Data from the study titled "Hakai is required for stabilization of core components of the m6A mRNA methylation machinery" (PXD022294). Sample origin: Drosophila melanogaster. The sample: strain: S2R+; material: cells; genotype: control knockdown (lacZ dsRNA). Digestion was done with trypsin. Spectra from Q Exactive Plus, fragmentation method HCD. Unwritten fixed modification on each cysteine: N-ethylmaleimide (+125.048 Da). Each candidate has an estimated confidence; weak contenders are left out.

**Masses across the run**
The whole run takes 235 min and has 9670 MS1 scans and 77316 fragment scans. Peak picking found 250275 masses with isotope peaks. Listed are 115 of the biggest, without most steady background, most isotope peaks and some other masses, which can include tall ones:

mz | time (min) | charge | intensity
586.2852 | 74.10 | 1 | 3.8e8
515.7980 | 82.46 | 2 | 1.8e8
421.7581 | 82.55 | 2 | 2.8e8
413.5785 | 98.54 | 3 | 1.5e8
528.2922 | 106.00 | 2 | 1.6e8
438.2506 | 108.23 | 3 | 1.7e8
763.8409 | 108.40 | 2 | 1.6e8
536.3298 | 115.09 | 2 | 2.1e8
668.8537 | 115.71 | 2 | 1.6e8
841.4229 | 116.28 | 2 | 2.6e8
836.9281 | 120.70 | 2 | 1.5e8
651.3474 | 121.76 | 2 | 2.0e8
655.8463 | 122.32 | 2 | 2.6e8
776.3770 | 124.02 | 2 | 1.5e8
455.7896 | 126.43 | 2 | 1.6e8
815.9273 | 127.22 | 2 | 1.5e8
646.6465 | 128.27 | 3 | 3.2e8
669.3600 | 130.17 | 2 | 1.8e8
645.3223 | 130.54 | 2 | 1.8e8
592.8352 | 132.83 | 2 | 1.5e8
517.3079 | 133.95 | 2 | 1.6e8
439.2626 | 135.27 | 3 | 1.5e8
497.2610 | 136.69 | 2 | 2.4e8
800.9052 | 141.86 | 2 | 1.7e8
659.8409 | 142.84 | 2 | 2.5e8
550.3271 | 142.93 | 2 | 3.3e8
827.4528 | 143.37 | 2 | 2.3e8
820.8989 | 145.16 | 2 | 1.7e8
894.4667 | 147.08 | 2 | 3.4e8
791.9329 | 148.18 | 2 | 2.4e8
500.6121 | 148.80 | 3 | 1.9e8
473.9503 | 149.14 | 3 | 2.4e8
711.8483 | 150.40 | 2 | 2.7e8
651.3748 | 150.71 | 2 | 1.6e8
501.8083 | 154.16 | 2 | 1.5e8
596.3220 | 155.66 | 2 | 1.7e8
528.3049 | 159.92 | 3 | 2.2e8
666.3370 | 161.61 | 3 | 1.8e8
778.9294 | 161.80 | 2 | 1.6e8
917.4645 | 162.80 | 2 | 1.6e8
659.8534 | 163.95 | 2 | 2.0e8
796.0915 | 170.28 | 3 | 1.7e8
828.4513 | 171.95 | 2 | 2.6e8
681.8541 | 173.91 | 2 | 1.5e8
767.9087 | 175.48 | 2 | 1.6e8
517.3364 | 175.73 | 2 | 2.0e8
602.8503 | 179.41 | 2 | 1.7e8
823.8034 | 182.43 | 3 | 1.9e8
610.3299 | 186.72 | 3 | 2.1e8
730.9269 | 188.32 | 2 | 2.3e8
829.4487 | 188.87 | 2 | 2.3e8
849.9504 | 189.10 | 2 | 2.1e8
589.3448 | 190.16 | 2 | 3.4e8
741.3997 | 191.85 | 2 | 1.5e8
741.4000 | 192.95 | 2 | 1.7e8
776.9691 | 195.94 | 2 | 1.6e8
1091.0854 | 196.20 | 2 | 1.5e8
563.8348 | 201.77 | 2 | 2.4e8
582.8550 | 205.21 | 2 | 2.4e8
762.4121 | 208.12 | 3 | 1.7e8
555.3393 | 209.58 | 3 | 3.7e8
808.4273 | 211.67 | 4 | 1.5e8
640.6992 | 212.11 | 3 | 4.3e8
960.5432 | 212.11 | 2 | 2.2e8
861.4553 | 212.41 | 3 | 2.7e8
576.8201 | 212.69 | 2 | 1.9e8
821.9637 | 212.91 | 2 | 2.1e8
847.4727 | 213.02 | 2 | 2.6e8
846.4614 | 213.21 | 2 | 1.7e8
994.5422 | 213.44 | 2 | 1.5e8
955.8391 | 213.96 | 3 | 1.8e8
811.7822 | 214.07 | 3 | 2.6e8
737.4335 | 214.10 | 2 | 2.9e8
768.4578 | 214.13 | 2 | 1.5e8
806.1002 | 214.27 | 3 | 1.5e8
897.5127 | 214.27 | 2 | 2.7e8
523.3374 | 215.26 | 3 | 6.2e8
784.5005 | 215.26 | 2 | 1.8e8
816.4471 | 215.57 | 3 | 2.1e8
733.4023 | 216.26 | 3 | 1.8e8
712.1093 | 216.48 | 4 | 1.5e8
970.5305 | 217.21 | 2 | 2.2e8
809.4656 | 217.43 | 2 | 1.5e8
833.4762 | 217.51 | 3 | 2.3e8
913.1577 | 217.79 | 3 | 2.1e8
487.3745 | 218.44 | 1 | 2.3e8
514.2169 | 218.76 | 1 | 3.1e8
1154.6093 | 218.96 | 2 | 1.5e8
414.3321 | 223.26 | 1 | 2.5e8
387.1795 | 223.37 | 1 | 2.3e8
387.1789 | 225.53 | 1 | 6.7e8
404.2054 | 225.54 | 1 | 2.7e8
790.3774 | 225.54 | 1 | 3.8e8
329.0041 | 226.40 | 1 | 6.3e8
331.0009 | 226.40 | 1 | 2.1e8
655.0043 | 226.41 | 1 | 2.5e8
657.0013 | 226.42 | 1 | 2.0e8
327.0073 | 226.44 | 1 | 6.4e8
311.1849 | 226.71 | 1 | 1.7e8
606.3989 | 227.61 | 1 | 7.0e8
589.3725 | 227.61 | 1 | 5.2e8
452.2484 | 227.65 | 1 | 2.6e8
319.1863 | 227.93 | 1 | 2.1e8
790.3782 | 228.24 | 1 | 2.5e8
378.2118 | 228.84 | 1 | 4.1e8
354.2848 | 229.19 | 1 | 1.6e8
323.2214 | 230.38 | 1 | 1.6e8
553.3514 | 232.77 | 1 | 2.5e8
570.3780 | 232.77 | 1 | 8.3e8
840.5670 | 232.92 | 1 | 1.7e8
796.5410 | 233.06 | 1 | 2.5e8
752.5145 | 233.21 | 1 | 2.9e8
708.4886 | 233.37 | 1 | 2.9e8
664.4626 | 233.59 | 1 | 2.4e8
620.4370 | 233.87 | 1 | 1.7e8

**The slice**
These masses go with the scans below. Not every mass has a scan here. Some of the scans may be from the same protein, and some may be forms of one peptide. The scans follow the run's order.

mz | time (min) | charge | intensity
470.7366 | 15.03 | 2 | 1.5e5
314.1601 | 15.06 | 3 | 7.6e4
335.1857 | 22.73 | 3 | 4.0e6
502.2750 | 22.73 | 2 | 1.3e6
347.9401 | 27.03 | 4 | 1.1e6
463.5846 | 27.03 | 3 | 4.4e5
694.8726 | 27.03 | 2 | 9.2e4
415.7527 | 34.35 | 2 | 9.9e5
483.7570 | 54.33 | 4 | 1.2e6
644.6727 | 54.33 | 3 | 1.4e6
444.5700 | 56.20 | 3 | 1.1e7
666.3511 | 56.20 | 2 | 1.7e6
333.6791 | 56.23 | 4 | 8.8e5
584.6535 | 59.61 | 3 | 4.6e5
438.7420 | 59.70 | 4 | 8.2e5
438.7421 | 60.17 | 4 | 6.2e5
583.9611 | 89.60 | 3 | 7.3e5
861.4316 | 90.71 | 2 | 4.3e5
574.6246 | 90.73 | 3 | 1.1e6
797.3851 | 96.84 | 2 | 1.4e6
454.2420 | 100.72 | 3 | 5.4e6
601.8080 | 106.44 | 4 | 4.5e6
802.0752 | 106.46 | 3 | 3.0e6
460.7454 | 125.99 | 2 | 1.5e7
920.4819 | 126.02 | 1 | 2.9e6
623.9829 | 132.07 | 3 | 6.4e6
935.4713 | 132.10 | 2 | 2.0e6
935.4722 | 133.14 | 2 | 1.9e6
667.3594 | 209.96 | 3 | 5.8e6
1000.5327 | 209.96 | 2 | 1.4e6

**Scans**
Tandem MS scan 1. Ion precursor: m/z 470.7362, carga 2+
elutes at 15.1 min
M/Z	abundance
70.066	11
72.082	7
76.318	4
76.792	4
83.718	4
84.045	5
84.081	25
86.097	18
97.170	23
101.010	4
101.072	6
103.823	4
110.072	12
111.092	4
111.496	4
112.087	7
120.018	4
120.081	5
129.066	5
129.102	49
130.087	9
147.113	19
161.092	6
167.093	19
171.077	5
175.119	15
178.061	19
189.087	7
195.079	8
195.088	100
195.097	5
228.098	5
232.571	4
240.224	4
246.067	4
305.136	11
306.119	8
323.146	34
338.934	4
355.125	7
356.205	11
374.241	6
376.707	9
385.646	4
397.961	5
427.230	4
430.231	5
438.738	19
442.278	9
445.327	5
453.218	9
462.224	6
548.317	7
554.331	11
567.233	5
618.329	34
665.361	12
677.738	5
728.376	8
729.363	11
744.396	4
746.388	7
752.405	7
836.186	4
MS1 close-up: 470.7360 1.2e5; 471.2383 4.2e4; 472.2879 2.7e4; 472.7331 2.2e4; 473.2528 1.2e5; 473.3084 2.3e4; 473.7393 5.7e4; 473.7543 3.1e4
Interpretation: GHQPM[Oxidation]INK
Match confidence: confident, 98%
From: Karst, isoform E (kst, A8JNJ6)
Labelled peaks:
| m/z | ion |
|---|---|
| 147.113 | y1 |
| 374.241 | y3 |
| 618.329 | y5 |
| 746.388 | y6 |
| 195.088 | b2 |
| 323.146 | b3 |
| 567.233 | b5 |
| 129.102 | y1-H2O |
| 130.087 | y1-NH3 |
| 554.331 | y5-CH4SO |
| 729.363 | y6-NH3 |
| 305.136 | b3-H2O |
| 306.119 | b3-NH3 |
| 167.093 | a2 |
| 438.738 | parent-CH4SO²⁺ |
| 462.224 | parent-NH3²⁺ |
| 70.066 | imm P |
| 84.045 | imm Q-NH3 |
| 84.081 | imm K-NH3 |
| 86.097 | imm L/I |
| 101.072 | imm Q |
| 110.072 | imm H |

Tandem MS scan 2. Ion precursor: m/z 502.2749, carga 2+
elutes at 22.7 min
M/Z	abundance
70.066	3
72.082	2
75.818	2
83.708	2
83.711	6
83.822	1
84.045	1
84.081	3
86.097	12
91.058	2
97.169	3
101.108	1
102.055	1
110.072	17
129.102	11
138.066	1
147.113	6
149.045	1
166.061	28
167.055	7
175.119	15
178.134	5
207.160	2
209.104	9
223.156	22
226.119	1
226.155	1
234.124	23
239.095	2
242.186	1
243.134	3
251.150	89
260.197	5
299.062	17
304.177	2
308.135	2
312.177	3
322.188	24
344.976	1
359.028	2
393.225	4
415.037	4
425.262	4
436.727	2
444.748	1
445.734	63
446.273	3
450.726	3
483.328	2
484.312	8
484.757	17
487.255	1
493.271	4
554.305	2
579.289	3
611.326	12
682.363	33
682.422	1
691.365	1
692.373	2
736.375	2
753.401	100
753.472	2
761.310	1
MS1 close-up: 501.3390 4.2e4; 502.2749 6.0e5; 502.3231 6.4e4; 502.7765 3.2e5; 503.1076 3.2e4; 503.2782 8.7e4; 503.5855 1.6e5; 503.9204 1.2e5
Interpretation: LHAAGEIHR
Match confidence: confident, 99%
From: Karst, isoform E (kst, A8JNJ6)
Labelled peaks:
| m/z | ion |
|---|---|
| 175.119 | y1 |
| 312.177 | y2 |
| 425.262 | y3 |
| 554.305 | y4 |
| 611.326 | y5 |
| 682.363 | y6 |
| 753.401 | y7 |
| 445.734 | y8²⁺ |
| 251.150 | b2 |
| 322.188 | b3 |
| 393.225 | b4 |
| 579.289 | b6 |
| 692.373 | b7 |
| 736.375 | y7-NH3 |
| 436.727 | y8-H2O²⁺ |
| 304.177 | b3-H2O |
| 223.156 | a2 |
| 493.271 | parent-H2O²⁺ |
| 209.104 | internal HA |
| 243.134 | internal EI |
| 84.045 | imm E-H2O |
| 86.097 | imm L/I |
| 102.055 | imm E |
| 110.072 | imm H |

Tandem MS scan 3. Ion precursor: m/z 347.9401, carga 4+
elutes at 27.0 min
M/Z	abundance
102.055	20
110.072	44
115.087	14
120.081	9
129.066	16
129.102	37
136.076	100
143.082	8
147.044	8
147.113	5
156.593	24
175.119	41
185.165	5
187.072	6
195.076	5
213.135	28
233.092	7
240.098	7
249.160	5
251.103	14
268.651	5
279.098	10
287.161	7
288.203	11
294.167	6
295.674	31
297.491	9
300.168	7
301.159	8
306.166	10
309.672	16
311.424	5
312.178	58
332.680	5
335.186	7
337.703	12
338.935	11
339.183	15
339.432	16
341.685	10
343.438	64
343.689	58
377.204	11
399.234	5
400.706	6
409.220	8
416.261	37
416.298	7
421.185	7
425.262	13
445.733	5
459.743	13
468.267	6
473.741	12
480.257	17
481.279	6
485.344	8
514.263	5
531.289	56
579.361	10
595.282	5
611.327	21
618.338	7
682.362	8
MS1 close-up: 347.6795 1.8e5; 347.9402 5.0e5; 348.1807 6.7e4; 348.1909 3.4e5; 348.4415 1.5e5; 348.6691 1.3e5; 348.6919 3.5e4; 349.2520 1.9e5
Compared with scan 2, this peptide measures about 385.20 Da heavier. The peaks in common include scan 2's y1, y2, y3, y5, y6 and y8²⁺.
Interpretation: EQKLHAAGEIHR
Match confidence: confident, 99%
From: Karst, isoform E (kst, A8JNJ6)
Labelled peaks:
| m/z | ion |
|---|---|
| 175.119 | y1 |
| 312.178 | y2 |
| 156.593 | y2²⁺ |
| 425.262 | y3 |
| 213.135 | y3²⁺ |
| 611.327 | y5 |
| 306.166 | y5²⁺ |
| 682.362 | y6 |
| 341.685 | y6²⁺ |
| 377.204 | y7²⁺ |
| 445.733 | y8²⁺ |
| 297.491 | y8³⁺ |
| 335.186 | y9³⁺ |
| 294.167 | y2-H2O |
| 268.651 | y4-H2O²⁺ |
| 332.680 | y6-H2O²⁺ |
| 240.098 | b2-H2O |
| 481.279 | b4-H2O |
| 618.338 | b5-H2O |
| 309.672 | b5-H2O²⁺ |
| 409.220 | b8-H2O²⁺ |
| 473.741 | b9-H2O²⁺ |
| 102.055 | a1 |
| 343.438 | parent-H2O⁴⁺ |
| 115.087 | internal AA-CO |
| 129.066 | internal AG |
| 143.082 | internal AA |
| 187.072 | internal GE |
| 110.072 | imm H |
| 343.689 | parent-H2O⁴⁺ iso1 |

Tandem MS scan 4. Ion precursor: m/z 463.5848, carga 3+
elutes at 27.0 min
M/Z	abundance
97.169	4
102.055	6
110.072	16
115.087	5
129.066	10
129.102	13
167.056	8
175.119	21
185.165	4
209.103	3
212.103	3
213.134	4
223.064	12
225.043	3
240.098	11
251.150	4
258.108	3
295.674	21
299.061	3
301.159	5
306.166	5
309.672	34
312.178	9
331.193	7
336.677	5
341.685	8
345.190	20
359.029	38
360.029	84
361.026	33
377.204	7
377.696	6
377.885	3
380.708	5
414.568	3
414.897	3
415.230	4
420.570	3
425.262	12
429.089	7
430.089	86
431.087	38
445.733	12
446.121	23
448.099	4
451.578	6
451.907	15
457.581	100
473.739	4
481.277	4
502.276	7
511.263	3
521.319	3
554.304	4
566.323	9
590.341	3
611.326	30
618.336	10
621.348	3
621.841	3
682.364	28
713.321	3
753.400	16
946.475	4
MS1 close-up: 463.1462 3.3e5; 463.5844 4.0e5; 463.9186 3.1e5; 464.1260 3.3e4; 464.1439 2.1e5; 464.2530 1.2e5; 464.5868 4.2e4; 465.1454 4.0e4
The same neutral mass as scan 3, in a different charge state and at about the same time. Recurring here: scan 3's y3, y3²⁺, y5, y5²⁺, y6, y6²⁺, y7²⁺ and y8²⁺.
Interpretation: EQKLHAAGEIHR
Match confidence: confident, 99%
From: Karst, isoform E (kst, A8JNJ6)
Labelled peaks:
| m/z | ion |
|---|---|
| 175.119 | y1 |
| 312.178 | y2 |
| 425.262 | y3 |
| 213.134 | y3²⁺ |
| 554.304 | y4 |
| 611.326 | y5 |
| 306.166 | y5²⁺ |
| 682.364 | y6 |
| 341.685 | y6²⁺ |
| 753.400 | y7 |
| 377.204 | y7²⁺ |
| 445.733 | y8²⁺ |
| 502.276 | y9²⁺ |
| 566.323 | y10²⁺ |
| 377.885 | y10³⁺ |
| 420.570 | y11³⁺ |
| 258.108 | b2 |
| 621.348 | y11-H2O²⁺ |
| 621.841 | y11-NH3²⁺ |
| 240.098 | b2-H2O |
| 481.277 | b4-H2O |
| 618.336 | b5-H2O |
| 309.672 | b5-H2O²⁺ |
| 345.190 | b6-H2O²⁺ |
| 380.708 | b7-H2O²⁺ |
| 946.475 | b9-H2O |
| 473.739 | b9-H2O²⁺ |
| 102.055 | a1 |
| 457.581 | parent-H2O³⁺ |
| 129.066 | internal AG |
| 209.103 | internal HA |
| 251.150 | internal LH |
| 110.072 | imm H |

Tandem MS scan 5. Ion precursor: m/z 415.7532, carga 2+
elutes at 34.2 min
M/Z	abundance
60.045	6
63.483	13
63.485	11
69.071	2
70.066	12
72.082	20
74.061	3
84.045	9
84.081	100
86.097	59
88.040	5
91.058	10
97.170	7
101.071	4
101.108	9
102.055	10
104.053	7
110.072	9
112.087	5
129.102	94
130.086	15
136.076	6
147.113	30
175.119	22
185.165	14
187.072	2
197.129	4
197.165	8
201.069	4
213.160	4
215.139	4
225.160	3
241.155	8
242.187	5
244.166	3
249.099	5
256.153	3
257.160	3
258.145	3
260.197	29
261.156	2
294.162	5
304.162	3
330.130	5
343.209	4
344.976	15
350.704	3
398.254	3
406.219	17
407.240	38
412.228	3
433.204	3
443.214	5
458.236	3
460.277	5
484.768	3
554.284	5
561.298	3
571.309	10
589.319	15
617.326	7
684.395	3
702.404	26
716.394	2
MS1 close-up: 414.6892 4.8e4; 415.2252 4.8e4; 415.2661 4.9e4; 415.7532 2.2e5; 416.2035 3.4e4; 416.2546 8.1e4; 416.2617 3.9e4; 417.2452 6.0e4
Interpretation: KLEAEIK
Match confidence: confident, 99%
From: Karst, isoform E (kst, A8JNJ6)
Labelled peaks:
| m/z | ion |
|---|---|
| 147.113 | y1 |
| 260.197 | y2 |
| 460.277 | y4 |
| 589.319 | y5 |
| 702.404 | y6 |
| 242.187 | b2 |
| 571.309 | b5 |
| 684.395 | b6 |
| 129.102 | y1-H2O |
| 130.086 | y1-NH3 |
| 225.160 | b2-NH3 |
| 554.284 | b5-NH3 |
| 101.108 | a1 |
| 407.240 | parent-NH3²⁺ |
| 330.130 | internal EAE |
| 443.214 | internal LEAE |
| 84.045 | imm E-H2O |
| 84.081 | imm K-NH3 |
| 86.097 | imm L/I |
| 102.055 | imm E |

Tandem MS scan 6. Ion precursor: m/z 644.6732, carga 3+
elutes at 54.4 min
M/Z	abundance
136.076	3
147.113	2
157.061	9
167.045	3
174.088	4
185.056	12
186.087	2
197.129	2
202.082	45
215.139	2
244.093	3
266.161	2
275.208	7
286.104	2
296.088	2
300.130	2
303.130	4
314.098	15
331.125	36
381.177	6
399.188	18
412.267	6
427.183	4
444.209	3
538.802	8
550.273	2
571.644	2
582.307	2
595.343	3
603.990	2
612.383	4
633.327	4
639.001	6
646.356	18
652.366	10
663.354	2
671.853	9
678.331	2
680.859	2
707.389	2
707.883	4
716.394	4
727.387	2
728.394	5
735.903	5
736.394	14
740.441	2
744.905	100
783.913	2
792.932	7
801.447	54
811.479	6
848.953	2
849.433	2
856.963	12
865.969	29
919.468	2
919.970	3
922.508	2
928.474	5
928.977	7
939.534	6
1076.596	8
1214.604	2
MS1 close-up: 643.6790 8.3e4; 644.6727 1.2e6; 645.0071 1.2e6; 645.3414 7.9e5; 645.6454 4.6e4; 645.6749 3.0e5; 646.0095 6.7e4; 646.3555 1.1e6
Interpretation: SNELGQNLHQAQSLHKK
Match confidence: confident, 99%
From: Karst, isoform E (kst, A8JNJ6)
Labelled peaks:
| m/z | ion |
|---|---|
| 147.113 | y1 |
| 275.208 | y2 |
| 412.267 | y3 |
| 612.383 | y5 |
| 740.441 | y6 |
| 811.479 | y7 |
| 939.534 | y8 |
| 1076.596 | y9 |
| 538.802 | y9²⁺ |
| 595.343 | y10²⁺ |
| 652.366 | y11²⁺ |
| 716.394 | y12²⁺ |
| 744.905 | y13²⁺ |
| 801.447 | y14²⁺ |
| 865.969 | y15²⁺ |
| 202.082 | b2 |
| 331.125 | b3 |
| 444.209 | b4 |
| 922.508 | y8-NH3 |
| 707.389 | y12-H2O²⁺ |
| 707.883 | y12-NH3²⁺ |
| 735.903 | y13-H2O²⁺ |
| 736.394 | y13-NH3²⁺ |
| 792.932 | y14-NH3²⁺ |
| 856.963 | y15-H2O²⁺ |
| 185.056 | b2-NH3 |
| 314.098 | b3-NH3 |
| 427.183 | b4-NH3 |
| 174.088 | a2 |
| 303.130 | a3 |
| 639.001 | parent-NH3³⁺ |
| 186.087 | internal GQ |
| 244.093 | internal NE |
| 266.161 | internal HK |
| 300.130 | internal GQN |

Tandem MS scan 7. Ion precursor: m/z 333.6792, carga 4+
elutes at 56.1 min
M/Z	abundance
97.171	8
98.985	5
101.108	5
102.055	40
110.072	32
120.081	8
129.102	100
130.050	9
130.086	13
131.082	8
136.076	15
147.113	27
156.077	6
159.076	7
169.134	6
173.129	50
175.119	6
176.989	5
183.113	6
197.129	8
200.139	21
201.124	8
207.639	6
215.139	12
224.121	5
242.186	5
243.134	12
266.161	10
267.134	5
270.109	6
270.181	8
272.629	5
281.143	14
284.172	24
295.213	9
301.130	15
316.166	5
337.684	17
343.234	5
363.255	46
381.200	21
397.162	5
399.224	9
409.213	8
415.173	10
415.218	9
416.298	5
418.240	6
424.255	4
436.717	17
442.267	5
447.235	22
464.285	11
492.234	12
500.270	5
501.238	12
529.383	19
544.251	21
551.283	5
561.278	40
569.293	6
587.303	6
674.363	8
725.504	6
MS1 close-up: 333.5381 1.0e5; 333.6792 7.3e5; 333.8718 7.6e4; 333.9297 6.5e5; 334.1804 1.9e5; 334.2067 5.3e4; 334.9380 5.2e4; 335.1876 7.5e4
Interpretation: AKLEESLNYHK
Match confidence: confident, 99%
From: Karst, isoform E (kst, A8JNJ6)
Labelled peaks:
| m/z | ion |
|---|---|
| 147.113 | y1 |
| 284.172 | y2 |
| 447.235 | y3 |
| 224.121 | y3²⁺ |
| 561.278 | y4 |
| 281.143 | y4²⁺ |
| 674.363 | y5 |
| 337.684 | y5²⁺ |
| 381.200 | y6²⁺ |
| 200.139 | b2 |
| 442.267 | b4 |
| 129.102 | y1-H2O |
| 130.086 | y1-NH3 |
| 266.161 | y2-H2O |
| 544.251 | y4-NH3 |
| 272.629 | y4-NH3²⁺ |
| 436.717 | y7-H2O²⁺ |
| 501.238 | y8-H2O²⁺ |
| 183.113 | b2-NH3 |
| 295.213 | b3-H2O |
| 424.255 | b4-H2O |
| 415.173 | internal NYH |
| 500.270 | internal KLEE |
| 101.108 | imm K |
| 102.055 | imm E |
| 110.072 | imm H |
| 136.076 | imm Y |

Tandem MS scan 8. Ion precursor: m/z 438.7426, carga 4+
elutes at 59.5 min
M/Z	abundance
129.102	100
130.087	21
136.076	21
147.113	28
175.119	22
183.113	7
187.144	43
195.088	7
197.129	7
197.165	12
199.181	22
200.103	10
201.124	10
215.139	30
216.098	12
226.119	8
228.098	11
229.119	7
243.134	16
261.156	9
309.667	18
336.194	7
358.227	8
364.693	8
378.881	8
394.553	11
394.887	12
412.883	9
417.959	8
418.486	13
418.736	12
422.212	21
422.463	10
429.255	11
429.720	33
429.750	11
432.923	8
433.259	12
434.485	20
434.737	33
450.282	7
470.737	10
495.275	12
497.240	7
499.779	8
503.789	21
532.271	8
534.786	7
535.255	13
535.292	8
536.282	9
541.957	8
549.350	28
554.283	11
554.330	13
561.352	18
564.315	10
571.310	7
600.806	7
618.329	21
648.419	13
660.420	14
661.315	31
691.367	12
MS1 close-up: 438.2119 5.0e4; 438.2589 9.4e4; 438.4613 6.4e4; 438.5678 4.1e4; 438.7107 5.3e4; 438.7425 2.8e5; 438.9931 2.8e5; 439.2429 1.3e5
Interpretation: KLEAEIKGHQPM[Oxidation]INK
Match confidence: confident, 99%
From: Karst, isoform E (kst, A8JNJ6)
Labelled peaks:
| m/z | ion |
|---|---|
| 147.113 | y1 |
| 261.156 | y2 |
| 618.329 | y5 |
| 309.667 | y5²⁺ |
| 470.737 | y8²⁺ |
| 534.786 | y9²⁺ |
| 394.553 | y10³⁺ |
| 691.367 | y12²⁺ |
| 541.957 | y14³⁺ |
| 571.310 | b5 |
| 503.789 | b9²⁺ |
| 336.194 | b9³⁺ |
| 378.881 | b10³⁺ |
| 129.102 | y1-H2O |
| 130.087 | y1-NH3 |
| 554.330 | y5-CH4SO |
| 554.283 | b5-NH3 |
| 495.275 | b9-NH3²⁺ |
| 434.485 | parent-NH3⁴⁺ |
| 394.887 | y10³⁺ iso1 |
| 434.737 | parent-NH3⁴⁺ iso1 |
| 535.292 | y9²⁺ iso1 |

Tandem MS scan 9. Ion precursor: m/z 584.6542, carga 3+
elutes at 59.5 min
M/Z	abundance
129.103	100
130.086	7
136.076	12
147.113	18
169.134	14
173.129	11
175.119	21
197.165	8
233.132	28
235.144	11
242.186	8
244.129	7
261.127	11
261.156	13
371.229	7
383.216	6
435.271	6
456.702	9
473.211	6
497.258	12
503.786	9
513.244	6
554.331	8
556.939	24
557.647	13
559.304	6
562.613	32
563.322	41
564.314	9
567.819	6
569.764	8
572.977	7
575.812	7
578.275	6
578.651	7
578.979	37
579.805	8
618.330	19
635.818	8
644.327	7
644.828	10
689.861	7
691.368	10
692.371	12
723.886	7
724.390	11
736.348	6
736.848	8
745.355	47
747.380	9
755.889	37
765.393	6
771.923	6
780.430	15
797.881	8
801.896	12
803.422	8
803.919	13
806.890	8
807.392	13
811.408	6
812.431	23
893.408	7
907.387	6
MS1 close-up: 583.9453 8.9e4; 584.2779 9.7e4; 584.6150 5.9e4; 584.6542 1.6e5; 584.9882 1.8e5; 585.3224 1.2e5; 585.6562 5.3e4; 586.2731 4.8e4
The same neutral mass as scan 8, at another charge and at about the same time. Shared peaks include scan 8's b9²⁺, y1, y2, y5 and y12²⁺.
Interpretation: KLEAEIKGHQPM[Oxidation]INK
Match confidence: confident, 99%
From: Karst, isoform E (kst, A8JNJ6)
Labelled peaks:
| m/z | ion |
|---|---|
| 147.113 | y1 |
| 261.156 | y2 |
| 618.330 | y5 |
| 691.368 | y12²⁺ |
| 755.889 | y13²⁺ |
| 812.431 | y14²⁺ |
| 242.186 | b2 |
| 371.229 | b3 |
| 503.786 | b9²⁺ |
| 567.819 | b10²⁺ |
| 689.861 | b12²⁺ |
| 803.422 | b14²⁺ |
| 129.103 | y1-H2O |
| 130.086 | y1-NH3 |
| 244.129 | y2-NH3 |
| 554.331 | y5-CH4SO |
| 723.886 | y13-CH4SO²⁺ |
| 747.380 | y13-NH3²⁺ |
| 780.430 | y14-CH4SO²⁺ |
| 803.919 | y14-NH3²⁺ |
| 559.304 | b10-NH3²⁺ |
| 563.322 | parent-CH4SO³⁺ |
| 578.651 | parent-H2O³⁺ |
| 578.979 | parent-NH3³⁺ |
| 724.390 | y13-CH4SO²⁺ iso1 |

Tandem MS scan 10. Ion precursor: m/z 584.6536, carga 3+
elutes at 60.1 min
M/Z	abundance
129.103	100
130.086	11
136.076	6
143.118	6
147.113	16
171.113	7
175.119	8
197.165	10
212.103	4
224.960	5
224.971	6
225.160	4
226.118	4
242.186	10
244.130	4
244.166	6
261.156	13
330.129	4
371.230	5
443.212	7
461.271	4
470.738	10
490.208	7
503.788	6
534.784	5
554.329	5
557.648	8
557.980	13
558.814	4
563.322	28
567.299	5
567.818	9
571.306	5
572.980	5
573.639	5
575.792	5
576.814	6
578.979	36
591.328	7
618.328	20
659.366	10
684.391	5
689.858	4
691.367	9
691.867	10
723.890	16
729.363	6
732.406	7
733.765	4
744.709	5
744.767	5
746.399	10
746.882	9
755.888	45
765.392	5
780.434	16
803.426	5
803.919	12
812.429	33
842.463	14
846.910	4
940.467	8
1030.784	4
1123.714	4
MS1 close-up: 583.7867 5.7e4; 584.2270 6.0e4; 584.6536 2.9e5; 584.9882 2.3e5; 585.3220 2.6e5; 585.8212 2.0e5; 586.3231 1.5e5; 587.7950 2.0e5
The same precursor as scan 9. The peaks in common include that scan's b12²⁺, b14²⁺, y1, y2, y5, y12²⁺, y13²⁺ and y14²⁺.
Interpretation: KLEAEIKGHQPM[Oxidation]INK
Match confidence: confident, 99%
From: Karst, isoform E (kst, A8JNJ6)
Labelled peaks:
| m/z | ion |
|---|---|
| 147.113 | y1 |
| 261.156 | y2 |
| 618.328 | y5 |
| 940.467 | y8 |
| 470.738 | y8²⁺ |
| 534.784 | y9²⁺ |
| 591.328 | y10²⁺ |
| 691.367 | y12²⁺ |
| 755.888 | y13²⁺ |
| 812.429 | y14²⁺ |
| 242.186 | b2 |
| 371.230 | b3 |
| 571.306 | b5 |
| 684.391 | b6 |
| 503.788 | b9²⁺ |
| 567.818 | b10²⁺ |
| 689.858 | b12²⁺ |
| 803.426 | b14²⁺ |
| 129.103 | y1-H2O |
| 130.086 | y1-NH3 |
| 244.130 | y2-NH3 |
| 554.329 | y5-CH4SO |
| 729.363 | y6-NH3 |
| 659.366 | y12-CH4SO²⁺ |
| 723.890 | y13-CH4SO²⁺ |
| 746.882 | y13-H2O²⁺ |
| 780.434 | y14-CH4SO²⁺ |
| 803.919 | y14-NH3²⁺ |
| 225.160 | b2-NH3 |
| 558.814 | b10-H2O²⁺ |
| 563.322 | parent-CH4SO³⁺ |
| 578.979 | parent-NH3³⁺ |
| 226.118 | internal QP |
| 330.129 | internal EAE |
| 443.212 | internal LEAE |
| 691.867 | y12²⁺ iso1 |

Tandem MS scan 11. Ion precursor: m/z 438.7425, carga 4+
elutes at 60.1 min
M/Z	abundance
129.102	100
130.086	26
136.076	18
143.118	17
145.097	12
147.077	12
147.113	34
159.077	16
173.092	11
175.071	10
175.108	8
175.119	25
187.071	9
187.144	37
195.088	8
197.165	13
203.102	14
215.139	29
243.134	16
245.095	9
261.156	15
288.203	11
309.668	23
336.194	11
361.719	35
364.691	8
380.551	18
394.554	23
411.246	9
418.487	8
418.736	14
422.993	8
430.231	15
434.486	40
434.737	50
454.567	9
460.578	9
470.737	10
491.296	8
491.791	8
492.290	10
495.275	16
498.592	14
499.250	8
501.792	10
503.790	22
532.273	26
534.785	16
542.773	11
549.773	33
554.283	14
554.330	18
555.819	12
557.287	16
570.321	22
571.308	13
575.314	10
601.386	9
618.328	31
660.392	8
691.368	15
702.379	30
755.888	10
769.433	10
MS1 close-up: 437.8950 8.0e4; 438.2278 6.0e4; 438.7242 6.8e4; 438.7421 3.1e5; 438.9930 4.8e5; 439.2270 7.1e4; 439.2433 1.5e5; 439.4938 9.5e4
Same neutral mass as scan 9, at another charge. The peaks in common include that scan's b9²⁺, y1, y2, y5, y12²⁺ and y13²⁺.
Interpretation: KLEAEIKGHQPM[Oxidation]INK
Match confidence: confident, 99%
From: Karst, isoform E (kst, A8JNJ6)
Labelled peaks:
| m/z | ion |
|---|---|
| 147.113 | y1 |
| 261.156 | y2 |
| 618.328 | y5 |
| 309.668 | y5²⁺ |
| 470.737 | y8²⁺ |
| 534.785 | y9²⁺ |
| 394.554 | y10³⁺ |
| 691.368 | y12²⁺ |
| 755.888 | y13²⁺ |
| 571.308 | b5 |
| 503.790 | b9²⁺ |
| 336.194 | b9³⁺ |
| 129.102 | y1-H2O |
| 130.086 | y1-NH3 |
| 554.330 | y5-CH4SO |
| 554.283 | b5-NH3 |
| 495.275 | b9-NH3²⁺ |
| 434.486 | parent-NH3⁴⁺ |
| 434.737 | parent-NH3⁴⁺ iso1 |

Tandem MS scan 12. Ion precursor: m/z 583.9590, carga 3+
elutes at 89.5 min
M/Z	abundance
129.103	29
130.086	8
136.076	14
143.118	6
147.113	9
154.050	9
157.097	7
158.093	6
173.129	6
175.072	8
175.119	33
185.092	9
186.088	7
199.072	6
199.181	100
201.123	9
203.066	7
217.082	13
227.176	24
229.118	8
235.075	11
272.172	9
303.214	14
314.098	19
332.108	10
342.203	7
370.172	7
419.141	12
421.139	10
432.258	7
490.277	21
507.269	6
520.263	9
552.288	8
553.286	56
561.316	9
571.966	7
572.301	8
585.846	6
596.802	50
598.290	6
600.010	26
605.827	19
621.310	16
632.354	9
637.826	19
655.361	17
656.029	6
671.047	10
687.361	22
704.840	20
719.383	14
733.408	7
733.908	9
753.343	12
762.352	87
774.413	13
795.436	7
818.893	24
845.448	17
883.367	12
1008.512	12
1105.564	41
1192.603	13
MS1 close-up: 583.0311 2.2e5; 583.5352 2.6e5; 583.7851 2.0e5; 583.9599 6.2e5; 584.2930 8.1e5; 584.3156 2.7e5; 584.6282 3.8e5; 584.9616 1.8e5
Interpretation: LIDSESPYANEVEKR
Match confidence: confident, 99%
From: Karst, isoform E (kst, A8JNJ6)
Labelled peaks:
| m/z | ion |
|---|---|
| 175.119 | y1 |
| 303.214 | y2 |
| 432.258 | y3 |
| 774.413 | y6 |
| 845.448 | y7 |
| 1008.512 | y8 |
| 1105.564 | y9 |
| 553.286 | y9²⁺ |
| 1192.603 | y10 |
| 596.802 | y10²⁺ |
| 704.840 | y12²⁺ |
| 762.352 | y13²⁺ |
| 818.893 | y14²⁺ |
| 227.176 | b2 |
| 342.203 | b3 |
| 158.093 | y1-NH3 |
| 753.343 | y13-H2O²⁺ |
| 199.181 | a2 |
| 157.097 | internal SP-CO |
| 175.072 | internal DS-CO |
| 185.092 | internal SP |
| 186.088 | internal AN |
| 199.072 | internal SE-H2O |
| 201.123 | internal ID-CO |
| 203.066 | internal DS |
| 217.082 | internal SE |
| 229.118 | internal ID |
| 314.098 | internal DSE-H2O |
| 332.108 | internal DSE |
| 419.141 | internal DSES |
| 136.076 | imm Y |
Apparently also in the isolation window: SGAHTSGGGGGGFSAAPFAR (3+, m/z 583.61): y4 490.277, y5 561.316, y6 632.354, y7 719.383, b12 883.367

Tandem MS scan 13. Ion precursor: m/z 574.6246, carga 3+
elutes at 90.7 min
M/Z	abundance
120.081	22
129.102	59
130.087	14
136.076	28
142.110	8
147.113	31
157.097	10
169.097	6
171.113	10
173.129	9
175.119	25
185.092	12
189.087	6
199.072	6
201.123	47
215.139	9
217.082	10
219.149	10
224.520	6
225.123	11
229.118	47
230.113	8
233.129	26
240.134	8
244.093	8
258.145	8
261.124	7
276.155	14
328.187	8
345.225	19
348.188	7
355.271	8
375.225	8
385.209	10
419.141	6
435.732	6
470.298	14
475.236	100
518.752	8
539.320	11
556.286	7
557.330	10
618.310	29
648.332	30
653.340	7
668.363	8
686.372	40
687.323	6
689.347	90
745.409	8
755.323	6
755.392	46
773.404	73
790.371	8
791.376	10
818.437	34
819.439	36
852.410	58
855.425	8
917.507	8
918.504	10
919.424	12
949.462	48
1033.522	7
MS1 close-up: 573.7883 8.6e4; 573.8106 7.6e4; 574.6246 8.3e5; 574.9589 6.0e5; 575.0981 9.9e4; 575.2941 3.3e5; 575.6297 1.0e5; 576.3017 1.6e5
Interpretation: KLIDSESPYANEVEK
Match confidence: confident, 99%
From: Karst, isoform E (kst, A8JNJ6)
Labelled peaks:
| m/z | ion |
|---|---|
| 147.113 | y1 |
| 276.155 | y2 |
| 375.225 | y3 |
| 618.310 | y5 |
| 689.347 | y6 |
| 852.410 | y7 |
| 949.462 | y8 |
| 475.236 | y8²⁺ |
| 518.752 | y9²⁺ |
| 355.271 | b3 |
| 470.298 | b4 |
| 557.330 | b5 |
| 686.372 | b6 |
| 773.404 | b7 |
| 435.732 | b8²⁺ |
| 1033.522 | b9 |
| 129.102 | y1-H2O |
| 130.087 | y1-NH3 |
| 258.145 | y2-H2O |
| 539.320 | b5-H2O |
| 668.363 | b6-H2O |
| 755.392 | b7-H2O |
| 745.409 | a7 |
| 157.097 | internal SP-CO |
| 185.092 | internal SP |
| 189.087 | internal SE-CO |
| 199.072 | internal SE-H2O |
| 201.123 | internal ID-CO |
| 217.082 | internal SE |
| 229.118 | internal ID |
| 233.129 | internal PY-CO |
| 244.093 | internal NE |
| 261.124 | internal PY |
| 419.141 | internal DSES |
| 136.076 | imm Y |

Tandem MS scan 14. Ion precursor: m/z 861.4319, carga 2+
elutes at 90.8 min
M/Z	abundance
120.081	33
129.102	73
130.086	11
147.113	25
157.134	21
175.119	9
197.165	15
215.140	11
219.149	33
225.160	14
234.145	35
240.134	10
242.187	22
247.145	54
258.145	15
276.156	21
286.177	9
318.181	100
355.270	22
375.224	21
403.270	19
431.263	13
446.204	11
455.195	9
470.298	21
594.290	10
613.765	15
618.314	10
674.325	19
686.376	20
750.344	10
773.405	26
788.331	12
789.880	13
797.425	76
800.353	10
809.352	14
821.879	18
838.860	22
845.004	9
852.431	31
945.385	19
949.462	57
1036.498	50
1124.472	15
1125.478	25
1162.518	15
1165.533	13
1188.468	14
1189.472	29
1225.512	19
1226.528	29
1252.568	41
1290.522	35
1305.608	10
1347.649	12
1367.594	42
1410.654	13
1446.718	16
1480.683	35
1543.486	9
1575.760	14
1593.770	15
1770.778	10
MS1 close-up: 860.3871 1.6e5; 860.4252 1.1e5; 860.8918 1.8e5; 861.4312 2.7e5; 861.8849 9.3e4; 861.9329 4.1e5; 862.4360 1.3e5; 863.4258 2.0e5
The same neutral mass as scan 13, at another charge and at about the same time. The peaks in common include that scan's b4, b6, b7, y1, y2, y3, y5 and y8.
Interpretation: KLIDSESPYANEVEK
Match confidence: confident, 99%
From: Karst, isoform E (kst, A8JNJ6)
Labelled peaks:
| m/z | ion |
|---|---|
| 147.113 | y1 |
| 276.156 | y2 |
| 375.224 | y3 |
| 618.314 | y5 |
| 949.462 | y8 |
| 1036.498 | y9 |
| 1165.533 | y10 |
| 1252.568 | y11 |
| 1367.594 | y12 |
| 1480.683 | y13 |
| 1593.770 | y14 |
| 242.187 | b2 |
| 355.270 | b3 |
| 470.298 | b4 |
| 686.376 | b6 |
| 773.405 | b7 |
| 1347.649 | b12 |
| 674.325 | b12²⁺ |
| 1446.718 | b13 |
| 1575.760 | b14 |
| 129.102 | y1-H2O |
| 130.086 | y1-NH3 |
| 258.145 | y2-H2O |
| 225.160 | b2-NH3 |
| 852.431 | parent-H2O²⁺ |
| 446.204 | internal PYAN |

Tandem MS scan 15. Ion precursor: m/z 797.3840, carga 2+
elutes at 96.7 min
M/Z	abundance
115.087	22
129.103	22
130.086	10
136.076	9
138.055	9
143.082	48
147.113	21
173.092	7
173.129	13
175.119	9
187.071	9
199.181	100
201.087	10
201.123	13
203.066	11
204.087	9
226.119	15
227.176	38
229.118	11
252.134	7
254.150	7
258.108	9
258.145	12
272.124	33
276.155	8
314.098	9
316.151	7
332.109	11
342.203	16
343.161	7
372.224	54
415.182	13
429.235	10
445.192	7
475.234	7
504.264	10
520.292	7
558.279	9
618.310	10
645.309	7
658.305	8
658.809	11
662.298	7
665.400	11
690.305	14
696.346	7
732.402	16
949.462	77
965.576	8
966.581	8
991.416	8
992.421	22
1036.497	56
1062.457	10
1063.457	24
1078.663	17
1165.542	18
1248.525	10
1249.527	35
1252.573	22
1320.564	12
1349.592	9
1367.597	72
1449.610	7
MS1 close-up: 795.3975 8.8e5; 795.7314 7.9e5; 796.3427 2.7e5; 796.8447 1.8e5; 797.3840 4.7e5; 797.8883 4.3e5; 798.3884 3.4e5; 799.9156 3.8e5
Compared with scan 14, this peptide measures about 128.10 Da lighter. The peaks in common include scan 14's y1, y2, y5, y8, y9, y10, y11 and y12. Shifted by that mass: scan 14's b3 to 227.176 (b2 here), b4 to 342.203 (b3 here), b6 to 558.279 (b5 here), b7 to 645.309 (b6 here).
Interpretation: LIDSESPYANEVEK
Match confidence: confident, 99%
From: Karst, isoform E (kst, A8JNJ6)
Labelled peaks:
| m/z | ion |
|---|---|
| 147.113 | y1 |
| 276.155 | y2 |
| 504.264 | y4 |
| 618.310 | y5 |
| 949.462 | y8 |
| 475.234 | y8²⁺ |
| 1036.497 | y9 |
| 1165.542 | y10 |
| 1252.573 | y11 |
| 1367.597 | y12 |
| 227.176 | b2 |
| 342.203 | b3 |
| 429.235 | b4 |
| 558.279 | b5 |
| 645.309 | b6 |
| 129.103 | y1-H2O |
| 130.086 | y1-NH3 |
| 258.145 | y2-H2O |
| 1349.592 | y12-H2O |
| 199.181 | a2 |
| 201.123 | internal ID-CO |
| 203.066 | internal DS |
| 229.118 | internal ID |
| 314.098 | internal DSE-H2O |
| 316.151 | internal IDS |
| 332.109 | internal DSE |
| 343.161 | internal NEV |
| 445.192 | internal IDSE |
| 136.076 | imm Y |

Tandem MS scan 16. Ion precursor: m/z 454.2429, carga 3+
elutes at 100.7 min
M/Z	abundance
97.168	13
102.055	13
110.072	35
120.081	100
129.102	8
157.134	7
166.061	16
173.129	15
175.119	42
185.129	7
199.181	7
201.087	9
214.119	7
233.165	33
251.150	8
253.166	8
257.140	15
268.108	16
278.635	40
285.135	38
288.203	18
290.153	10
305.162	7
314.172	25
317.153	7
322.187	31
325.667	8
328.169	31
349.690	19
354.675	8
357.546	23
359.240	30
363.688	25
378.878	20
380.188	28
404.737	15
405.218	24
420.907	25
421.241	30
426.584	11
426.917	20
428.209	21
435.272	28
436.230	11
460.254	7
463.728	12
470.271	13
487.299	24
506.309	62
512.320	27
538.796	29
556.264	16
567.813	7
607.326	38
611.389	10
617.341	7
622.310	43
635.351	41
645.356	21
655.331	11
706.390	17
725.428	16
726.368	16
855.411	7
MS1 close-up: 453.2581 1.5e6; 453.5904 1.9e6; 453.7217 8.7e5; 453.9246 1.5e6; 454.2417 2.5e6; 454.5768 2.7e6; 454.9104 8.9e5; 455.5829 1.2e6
Interpretation: FHRDVAEALFR
Match confidence: confident, 99%
From: Karst, isoform E (kst, A8JNJ6)
Labelled peaks:
| m/z | ion |
|---|---|
| 175.119 | y1 |
| 322.187 | y2 |
| 435.272 | y3 |
| 506.309 | y4 |
| 635.351 | y5 |
| 706.390 | y6 |
| 538.796 | y9²⁺ |
| 607.326 | y10²⁺ |
| 405.218 | y10³⁺ |
| 285.135 | b2 |
| 556.264 | b4 |
| 278.635 | b4²⁺ |
| 655.331 | b5 |
| 328.169 | b5²⁺ |
| 726.368 | b6 |
| 363.688 | b6²⁺ |
| 855.411 | b7 |
| 428.209 | b7²⁺ |
| 463.728 | b8²⁺ |
| 305.162 | y2-NH3 |
| 617.341 | y5-H2O |
| 257.140 | a2 |
| 157.134 | internal AL-CO |
| 185.129 | internal AL |
| 201.087 | internal AE |
| 314.172 | internal EAL |
| 102.055 | imm E |
| 110.072 | imm H |
| 120.081 | imm F |
Apparently also in the isolation window: LRLEVNM[Oxidation]QALR (3+, m/z 453.59): y2 288.203, y3 359.240, y4 487.299, b4 512.320, b5 611.389, b6 725.428

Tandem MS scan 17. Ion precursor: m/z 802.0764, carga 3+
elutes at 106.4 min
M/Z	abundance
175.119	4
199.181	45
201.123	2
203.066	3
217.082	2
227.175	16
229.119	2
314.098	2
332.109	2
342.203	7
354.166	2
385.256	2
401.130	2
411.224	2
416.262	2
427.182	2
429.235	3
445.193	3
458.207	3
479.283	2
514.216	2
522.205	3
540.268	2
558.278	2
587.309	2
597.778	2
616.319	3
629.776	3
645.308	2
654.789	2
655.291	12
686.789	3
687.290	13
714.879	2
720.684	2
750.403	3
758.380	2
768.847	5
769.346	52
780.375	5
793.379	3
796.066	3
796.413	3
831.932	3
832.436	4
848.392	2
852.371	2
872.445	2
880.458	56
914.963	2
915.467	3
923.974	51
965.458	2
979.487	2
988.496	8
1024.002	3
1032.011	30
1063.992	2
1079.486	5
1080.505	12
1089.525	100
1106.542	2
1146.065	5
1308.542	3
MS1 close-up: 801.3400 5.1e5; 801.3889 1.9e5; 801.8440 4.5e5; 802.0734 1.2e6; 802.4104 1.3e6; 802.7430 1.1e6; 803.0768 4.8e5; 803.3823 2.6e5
Against scan 12, the neutral mass is about 654.35 Da heavier. Recurring here: that scan's b2, b3 and y1. Shifted by that mass, divided by the ion's charge: that scan's y9²⁺ to 880.458 (y14²⁺ here), y10²⁺ to 923.974 (y15²⁺ here), y12²⁺ to 1032.011 (y17²⁺ here), y13²⁺ to 1089.525 (y18²⁺ here), y14²⁺ to 1146.065 (y19²⁺ here).
Interpretation: LIDSESPYANEVEKRQEQLR
Match confidence: confident, 99%
From: Karst, isoform E (kst, A8JNJ6)
Labelled peaks:
| m/z | ion |
|---|---|
| 175.119 | y1 |
| 416.262 | y3 |
| 479.283 | y7²⁺ |
| 714.879 | y11²⁺ |
| 750.403 | y12²⁺ |
| 831.932 | y13²⁺ |
| 880.458 | y14²⁺ |
| 923.974 | y15²⁺ |
| 988.496 | y16²⁺ |
| 1032.011 | y17²⁺ |
| 1089.525 | y18²⁺ |
| 1146.065 | y19²⁺ |
| 227.175 | b2 |
| 342.203 | b3 |
| 429.235 | b4 |
| 558.278 | b5 |
| 645.308 | b6 |
| 914.963 | y15-H2O²⁺ |
| 915.467 | y15-NH3²⁺ |
| 979.487 | y16-H2O²⁺ |
| 411.224 | b4-H2O |
| 540.268 | b5-H2O |
| 1106.542 | b19-H2O²⁺ |
| 199.181 | a2 |
| 796.066 | parent-H2O³⁺ |
| 201.123 | internal ID-CO |
| 203.066 | internal DS |
| 217.082 | internal SE |
| 229.119 | internal ID |
| 314.098 | internal DSE-H2O |
| 332.109 | internal DSE |
| 445.193 | internal IDSE |
| 832.436 | y13²⁺ iso1 |

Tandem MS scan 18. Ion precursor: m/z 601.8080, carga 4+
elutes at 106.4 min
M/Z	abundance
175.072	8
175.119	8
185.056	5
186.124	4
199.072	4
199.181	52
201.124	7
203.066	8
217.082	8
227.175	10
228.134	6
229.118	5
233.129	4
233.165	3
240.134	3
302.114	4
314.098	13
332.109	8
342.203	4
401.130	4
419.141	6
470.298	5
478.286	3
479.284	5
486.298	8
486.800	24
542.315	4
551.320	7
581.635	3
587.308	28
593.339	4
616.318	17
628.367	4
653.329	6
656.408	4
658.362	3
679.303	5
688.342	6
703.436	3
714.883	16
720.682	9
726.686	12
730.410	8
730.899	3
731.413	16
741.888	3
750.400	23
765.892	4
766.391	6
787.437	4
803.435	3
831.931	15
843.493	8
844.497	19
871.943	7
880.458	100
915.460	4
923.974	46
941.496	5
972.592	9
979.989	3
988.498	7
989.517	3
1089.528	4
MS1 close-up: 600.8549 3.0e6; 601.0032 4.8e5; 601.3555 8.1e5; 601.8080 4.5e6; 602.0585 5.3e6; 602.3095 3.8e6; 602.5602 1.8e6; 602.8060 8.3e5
The same neutral mass as scan 17, in a different charge state and at about the same time. The peaks in common include scan 17's y7²⁺, y11²⁺, y12²⁺, y13²⁺, y14²⁺, y15²⁺, y16²⁺ and y18²⁺.
Interpretation: LIDSESPYANEVEKRQEQLR
Match confidence: confident, 99%
From: Karst, isoform E (kst, A8JNJ6)
Labelled peaks:
| m/z | ion |
|---|---|
| 175.119 | y1 |
| 479.284 | y7²⁺ |
| 593.339 | y9²⁺ |
| 714.883 | y11²⁺ |
| 750.400 | y12²⁺ |
| 831.931 | y13²⁺ |
| 880.458 | y14²⁺ |
| 587.308 | y14³⁺ |
| 923.974 | y15²⁺ |
| 616.318 | y15³⁺ |
| 988.498 | y16²⁺ |
| 688.342 | y17³⁺ |
| 1089.528 | y18²⁺ |
| 726.686 | y18³⁺ |
| 227.175 | b2 |
| 342.203 | b3 |
| 741.888 | y12-NH3²⁺ |
| 871.943 | y14-NH3²⁺ |
| 915.460 | y15-NH3²⁺ |
| 979.989 | y16-NH3²⁺ |
| 199.181 | a2 |
| 175.072 | internal DS-CO |
| 185.056 | internal DS-H2O |
| 199.072 | internal SE-H2O |
| 201.124 | internal ID-CO |
| 203.066 | internal DS |
| 217.082 | internal SE |
| 229.118 | internal ID |
| 314.098 | internal DSE-H2O |
| 332.109 | internal DSE |
| 419.141 | internal DSES |

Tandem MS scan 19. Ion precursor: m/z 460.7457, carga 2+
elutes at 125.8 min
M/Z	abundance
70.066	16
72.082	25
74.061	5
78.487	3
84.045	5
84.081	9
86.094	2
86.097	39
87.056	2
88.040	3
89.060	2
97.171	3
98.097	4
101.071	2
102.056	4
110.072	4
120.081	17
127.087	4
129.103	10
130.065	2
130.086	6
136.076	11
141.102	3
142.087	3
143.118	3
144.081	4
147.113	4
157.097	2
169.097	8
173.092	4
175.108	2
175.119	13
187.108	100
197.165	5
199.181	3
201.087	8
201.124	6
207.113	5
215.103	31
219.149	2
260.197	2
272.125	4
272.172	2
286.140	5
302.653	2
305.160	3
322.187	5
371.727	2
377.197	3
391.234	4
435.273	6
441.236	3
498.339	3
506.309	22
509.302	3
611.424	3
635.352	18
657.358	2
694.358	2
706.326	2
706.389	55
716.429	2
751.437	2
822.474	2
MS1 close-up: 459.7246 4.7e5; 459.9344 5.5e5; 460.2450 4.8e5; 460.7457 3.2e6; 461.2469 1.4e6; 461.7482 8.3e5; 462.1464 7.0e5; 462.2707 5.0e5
Against scan 16, this peptide measures about 440.23 Da lighter. Recurring here: that scan's y1, y2, y3, y4, y5 and y6. Moved by the same mass: scan 16's b5 to 215.103 (b2 here), b6 to 286.140 (b3 here).
Interpretation: DVAEALFR
Match confidence: confident, 99%
From: Karst, isoform E (kst, A8JNJ6)
Labelled peaks:
| m/z | ion |
|---|---|
| 175.119 | y1 |
| 322.187 | y2 |
| 435.273 | y3 |
| 506.309 | y4 |
| 635.352 | y5 |
| 706.389 | y6 |
| 215.103 | b2 |
| 286.140 | b3 |
| 305.160 | y2-NH3 |
| 88.040 | a1 |
| 187.108 | a2 |
| 173.092 | internal AE-CO |
| 201.087 | internal AE |
| 272.125 | internal AEA |
| 72.082 | imm V |
| 84.045 | imm E-H2O |
| 86.097 | imm L/I |
| 102.056 | imm E |
| 120.081 | imm F |

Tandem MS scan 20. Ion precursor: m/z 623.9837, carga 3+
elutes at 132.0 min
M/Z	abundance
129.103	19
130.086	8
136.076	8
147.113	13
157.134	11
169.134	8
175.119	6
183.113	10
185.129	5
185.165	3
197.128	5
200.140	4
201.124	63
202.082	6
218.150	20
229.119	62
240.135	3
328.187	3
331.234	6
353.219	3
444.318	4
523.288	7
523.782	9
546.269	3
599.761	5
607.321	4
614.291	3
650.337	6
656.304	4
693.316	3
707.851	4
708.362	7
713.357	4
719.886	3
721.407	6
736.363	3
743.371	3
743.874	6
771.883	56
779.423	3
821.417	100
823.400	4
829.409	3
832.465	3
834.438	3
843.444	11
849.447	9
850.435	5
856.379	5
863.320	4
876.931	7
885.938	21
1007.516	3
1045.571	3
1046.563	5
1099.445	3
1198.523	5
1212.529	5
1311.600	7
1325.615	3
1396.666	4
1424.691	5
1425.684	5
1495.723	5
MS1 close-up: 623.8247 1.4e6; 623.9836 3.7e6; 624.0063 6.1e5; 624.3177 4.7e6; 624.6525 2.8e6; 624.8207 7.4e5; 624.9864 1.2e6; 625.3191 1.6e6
Interpretation: VEVGADRVDQCELLAK
Match confidence: confident, 99%
From: Karst, isoform E (kst, A8JNJ6)
Labelled peaks:
| m/z | ion |
|---|---|
| 147.113 | y1 |
| 218.150 | y2 |
| 331.234 | y3 |
| 444.318 | y4 |
| 650.337 | y10²⁺ |
| 707.851 | y11²⁺ |
| 743.371 | y12²⁺ |
| 771.883 | y13²⁺ |
| 821.417 | y14²⁺ |
| 885.938 | y15²⁺ |
| 229.119 | b2 |
| 328.187 | b3 |
| 129.103 | y1-H2O |
| 130.086 | y1-NH3 |
| 200.140 | y2-H2O |
| 876.931 | y15-H2O²⁺ |
| 201.124 | a2 |
| 157.134 | internal LA-CO |
| 185.129 | internal LA |
| 743.874 | y12²⁺ iso1 |

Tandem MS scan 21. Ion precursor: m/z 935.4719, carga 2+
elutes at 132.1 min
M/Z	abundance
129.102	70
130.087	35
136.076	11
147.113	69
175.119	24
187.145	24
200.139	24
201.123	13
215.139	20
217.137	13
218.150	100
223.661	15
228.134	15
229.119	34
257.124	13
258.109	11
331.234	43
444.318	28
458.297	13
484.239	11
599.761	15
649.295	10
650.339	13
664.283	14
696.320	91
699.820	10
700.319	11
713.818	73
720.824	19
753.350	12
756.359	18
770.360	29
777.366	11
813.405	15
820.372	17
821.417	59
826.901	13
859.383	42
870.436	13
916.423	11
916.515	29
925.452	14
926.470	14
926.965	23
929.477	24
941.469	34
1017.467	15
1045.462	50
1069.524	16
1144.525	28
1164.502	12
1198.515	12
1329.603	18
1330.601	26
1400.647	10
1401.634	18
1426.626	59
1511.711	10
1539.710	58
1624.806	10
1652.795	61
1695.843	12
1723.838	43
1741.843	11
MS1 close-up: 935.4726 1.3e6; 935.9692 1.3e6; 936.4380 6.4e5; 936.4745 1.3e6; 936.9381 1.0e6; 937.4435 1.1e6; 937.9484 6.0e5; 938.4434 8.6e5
Same neutral mass as scan 20, at another charge and at about the same time. Recurring here: scan 20's b2, y1, y2, y3, y4, y10²⁺ and y14²⁺.
Interpretation: VEVGADRVDQCELLAK
Match confidence: confident, 99%
From: Karst, isoform E (kst, A8JNJ6)
Labelled peaks:
| m/z | ion |
|---|---|
| 147.113 | y1 |
| 218.150 | y2 |
| 331.234 | y3 |
| 444.318 | y4 |
| 929.477 | y7 |
| 650.339 | y10²⁺ |
| 821.417 | y14²⁺ |
| 229.119 | b2 |
| 941.469 | b9 |
| 1069.524 | b10 |
| 649.295 | b11²⁺ |
| 1426.626 | b12 |
| 713.818 | b12²⁺ |
| 1539.710 | b13 |
| 770.360 | b13²⁺ |
| 1652.795 | b14 |
| 826.901 | b14²⁺ |
| 1723.838 | b15 |
| 129.102 | y1-H2O |
| 130.087 | y1-NH3 |
| 200.139 | y2-H2O |
| 1624.806 | y14-NH3 |
| 201.123 | a2 |
| 1511.711 | a13 |
| 1695.843 | a15 |
| 926.470 | parent-H2O²⁺ |
| 926.965 | parent-NH3²⁺ |
| 228.134 | internal VGA |

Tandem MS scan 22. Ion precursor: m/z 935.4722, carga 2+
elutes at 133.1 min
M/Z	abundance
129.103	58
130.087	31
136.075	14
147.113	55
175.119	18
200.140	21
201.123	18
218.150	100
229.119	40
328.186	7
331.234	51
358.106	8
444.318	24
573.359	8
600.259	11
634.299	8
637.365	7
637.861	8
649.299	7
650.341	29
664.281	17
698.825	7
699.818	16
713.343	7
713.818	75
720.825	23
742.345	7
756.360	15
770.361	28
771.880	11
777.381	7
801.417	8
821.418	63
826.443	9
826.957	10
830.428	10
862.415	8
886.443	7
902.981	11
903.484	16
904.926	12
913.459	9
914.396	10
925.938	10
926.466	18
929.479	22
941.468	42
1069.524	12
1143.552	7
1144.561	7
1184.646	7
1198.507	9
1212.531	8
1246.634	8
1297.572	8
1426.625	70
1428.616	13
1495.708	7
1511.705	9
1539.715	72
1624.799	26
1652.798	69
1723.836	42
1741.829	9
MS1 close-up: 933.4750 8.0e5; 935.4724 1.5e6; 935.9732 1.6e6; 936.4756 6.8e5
The same neutral mass as scan 20, at another charge. The peaks in common include that scan's b3, y1, y2, y3, y4, y10²⁺, y13²⁺ and y14²⁺.
Interpretation: VEVGADRVDQCELLAK
Match confidence: confident, 99%
From: Karst, isoform E (kst, A8JNJ6)
Labelled peaks:
| m/z | ion |
|---|---|
| 147.113 | y1 |
| 218.150 | y2 |
| 331.234 | y3 |
| 444.318 | y4 |
| 573.359 | y5 |
| 801.417 | y6 |
| 929.479 | y7 |
| 650.341 | y10²⁺ |
| 771.880 | y13²⁺ |
| 821.418 | y14²⁺ |
| 229.119 | b2 |
| 328.186 | b3 |
| 826.443 | b8 |
| 941.468 | b9 |
| 1069.524 | b10 |
| 649.299 | b11²⁺ |
| 1426.625 | b12 |
| 713.818 | b12²⁺ |
| 1539.715 | b13 |
| 770.361 | b13²⁺ |
| 1652.798 | b14 |
| 1723.836 | b15 |
| 862.415 | b15²⁺ |
| 129.103 | y1-H2O |
| 130.087 | y1-NH3 |
| 200.140 | y2-H2O |
| 1624.799 | y14-NH3 |
| 201.123 | a2 |
| 926.466 | parent-H2O²⁺ |
| 358.106 | internal CE |

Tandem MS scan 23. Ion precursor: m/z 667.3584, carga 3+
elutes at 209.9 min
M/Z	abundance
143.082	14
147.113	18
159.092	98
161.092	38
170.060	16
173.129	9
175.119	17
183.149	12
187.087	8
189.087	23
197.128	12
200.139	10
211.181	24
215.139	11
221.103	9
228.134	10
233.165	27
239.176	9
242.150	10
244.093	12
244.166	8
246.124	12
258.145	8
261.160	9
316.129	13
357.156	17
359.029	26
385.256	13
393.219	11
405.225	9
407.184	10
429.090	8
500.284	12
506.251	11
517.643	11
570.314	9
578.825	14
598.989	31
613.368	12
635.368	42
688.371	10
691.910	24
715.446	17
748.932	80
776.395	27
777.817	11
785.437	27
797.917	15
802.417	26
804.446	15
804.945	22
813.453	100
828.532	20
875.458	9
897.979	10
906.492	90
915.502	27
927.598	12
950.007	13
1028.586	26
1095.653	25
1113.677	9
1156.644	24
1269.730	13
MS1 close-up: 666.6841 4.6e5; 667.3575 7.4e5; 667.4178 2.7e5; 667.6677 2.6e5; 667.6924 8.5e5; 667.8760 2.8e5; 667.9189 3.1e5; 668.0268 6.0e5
Interpretation: TSWENLLQLLNQREQK
Match confidence: confident, 99%
From: Karst, isoform E (kst, A8JNJ6)
Labelled peaks:
| m/z | ion |
|---|---|
| 147.113 | y1 |
| 688.371 | y5 |
| 802.417 | y6 |
| 915.502 | y7 |
| 1028.586 | y8 |
| 1156.644 | y9 |
| 578.825 | y9²⁺ |
| 1269.730 | y10 |
| 635.368 | y10²⁺ |
| 691.910 | y11²⁺ |
| 748.932 | y12²⁺ |
| 813.453 | y13²⁺ |
| 906.492 | y14²⁺ |
| 950.007 | y15²⁺ |
| 189.087 | b2 |
| 258.145 | y2-NH3 |
| 570.314 | y9-NH3²⁺ |
| 804.446 | y13-H2O²⁺ |
| 804.945 | y13-NH3²⁺ |
| 897.979 | y14-NH3²⁺ |
| 357.156 | b3-H2O |
| 161.092 | a2 |
| 200.139 | internal NL-CO |
| 228.134 | internal NL |
| 242.150 | internal LQ |
| 244.093 | internal EN |
| 316.129 | internal WE |
| 159.092 | imm W |

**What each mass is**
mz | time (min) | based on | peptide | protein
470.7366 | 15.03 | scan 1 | GHQPM[Oxidation]INK | kst
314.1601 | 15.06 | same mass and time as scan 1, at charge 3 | GHQPM[Oxidation]INK | kst
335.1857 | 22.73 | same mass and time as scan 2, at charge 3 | LHAAGEIHR | kst
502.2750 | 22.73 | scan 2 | LHAAGEIHR | kst
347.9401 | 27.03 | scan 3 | EQKLHAAGEIHR | kst
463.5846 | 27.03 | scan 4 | EQKLHAAGEIHR | kst
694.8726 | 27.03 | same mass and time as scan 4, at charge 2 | EQKLHAAGEIHR | kst
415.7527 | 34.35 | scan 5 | KLEAEIK | kst
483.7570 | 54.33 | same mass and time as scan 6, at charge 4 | SNELGQNLHQAQSLHKK | kst
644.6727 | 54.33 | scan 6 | SNELGQNLHQAQSLHKK | kst
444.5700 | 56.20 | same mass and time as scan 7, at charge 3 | AKLEESLNYHK | kst
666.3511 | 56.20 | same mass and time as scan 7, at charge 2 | AKLEESLNYHK | kst
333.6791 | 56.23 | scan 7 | AKLEESLNYHK | kst
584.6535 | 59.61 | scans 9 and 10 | KLEAEIKGHQPM[Oxidation]INK | kst
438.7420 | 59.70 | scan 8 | KLEAEIKGHQPM[Oxidation]INK | kst
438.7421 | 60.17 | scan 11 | KLEAEIKGHQPM[Oxidation]INK | kst
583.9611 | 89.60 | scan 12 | LIDSESPYANEVEKR | kst
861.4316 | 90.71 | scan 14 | KLIDSESPYANEVEK | kst
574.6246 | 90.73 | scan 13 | KLIDSESPYANEVEK | kst
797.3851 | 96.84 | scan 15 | LIDSESPYANEVEK | kst
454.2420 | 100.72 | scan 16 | FHRDVAEALFR | kst
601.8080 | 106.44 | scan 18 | LIDSESPYANEVEKRQEQLR | kst
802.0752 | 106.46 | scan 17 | LIDSESPYANEVEKRQEQLR | kst
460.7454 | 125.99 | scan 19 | DVAEALFR | kst
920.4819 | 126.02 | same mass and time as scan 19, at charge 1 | DVAEALFR | kst
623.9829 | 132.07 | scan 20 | VEVGADRVDQCELLAK | kst
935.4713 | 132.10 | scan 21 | VEVGADRVDQCELLAK | kst
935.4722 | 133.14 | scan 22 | VEVGADRVDQCELLAK | kst
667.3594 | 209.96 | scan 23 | TSWENLLQLLNQREQK | kst
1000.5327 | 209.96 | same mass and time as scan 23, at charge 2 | TSWENLLQLLNQREQK | kst

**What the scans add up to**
- Scans 1, 2, 3, 4, 5, 6, 7, 8, 9, 10, 11, 12, 13, 14, 15, 16, 17, 18, 19, 20, 21, 22 and 23: 15 peptides of Karst, isoform E (kst, A8JNJ6). These scans cover residues 1652-1662, 1683-1699, 1702-1716 and 1919-1991 of its 4337 residues.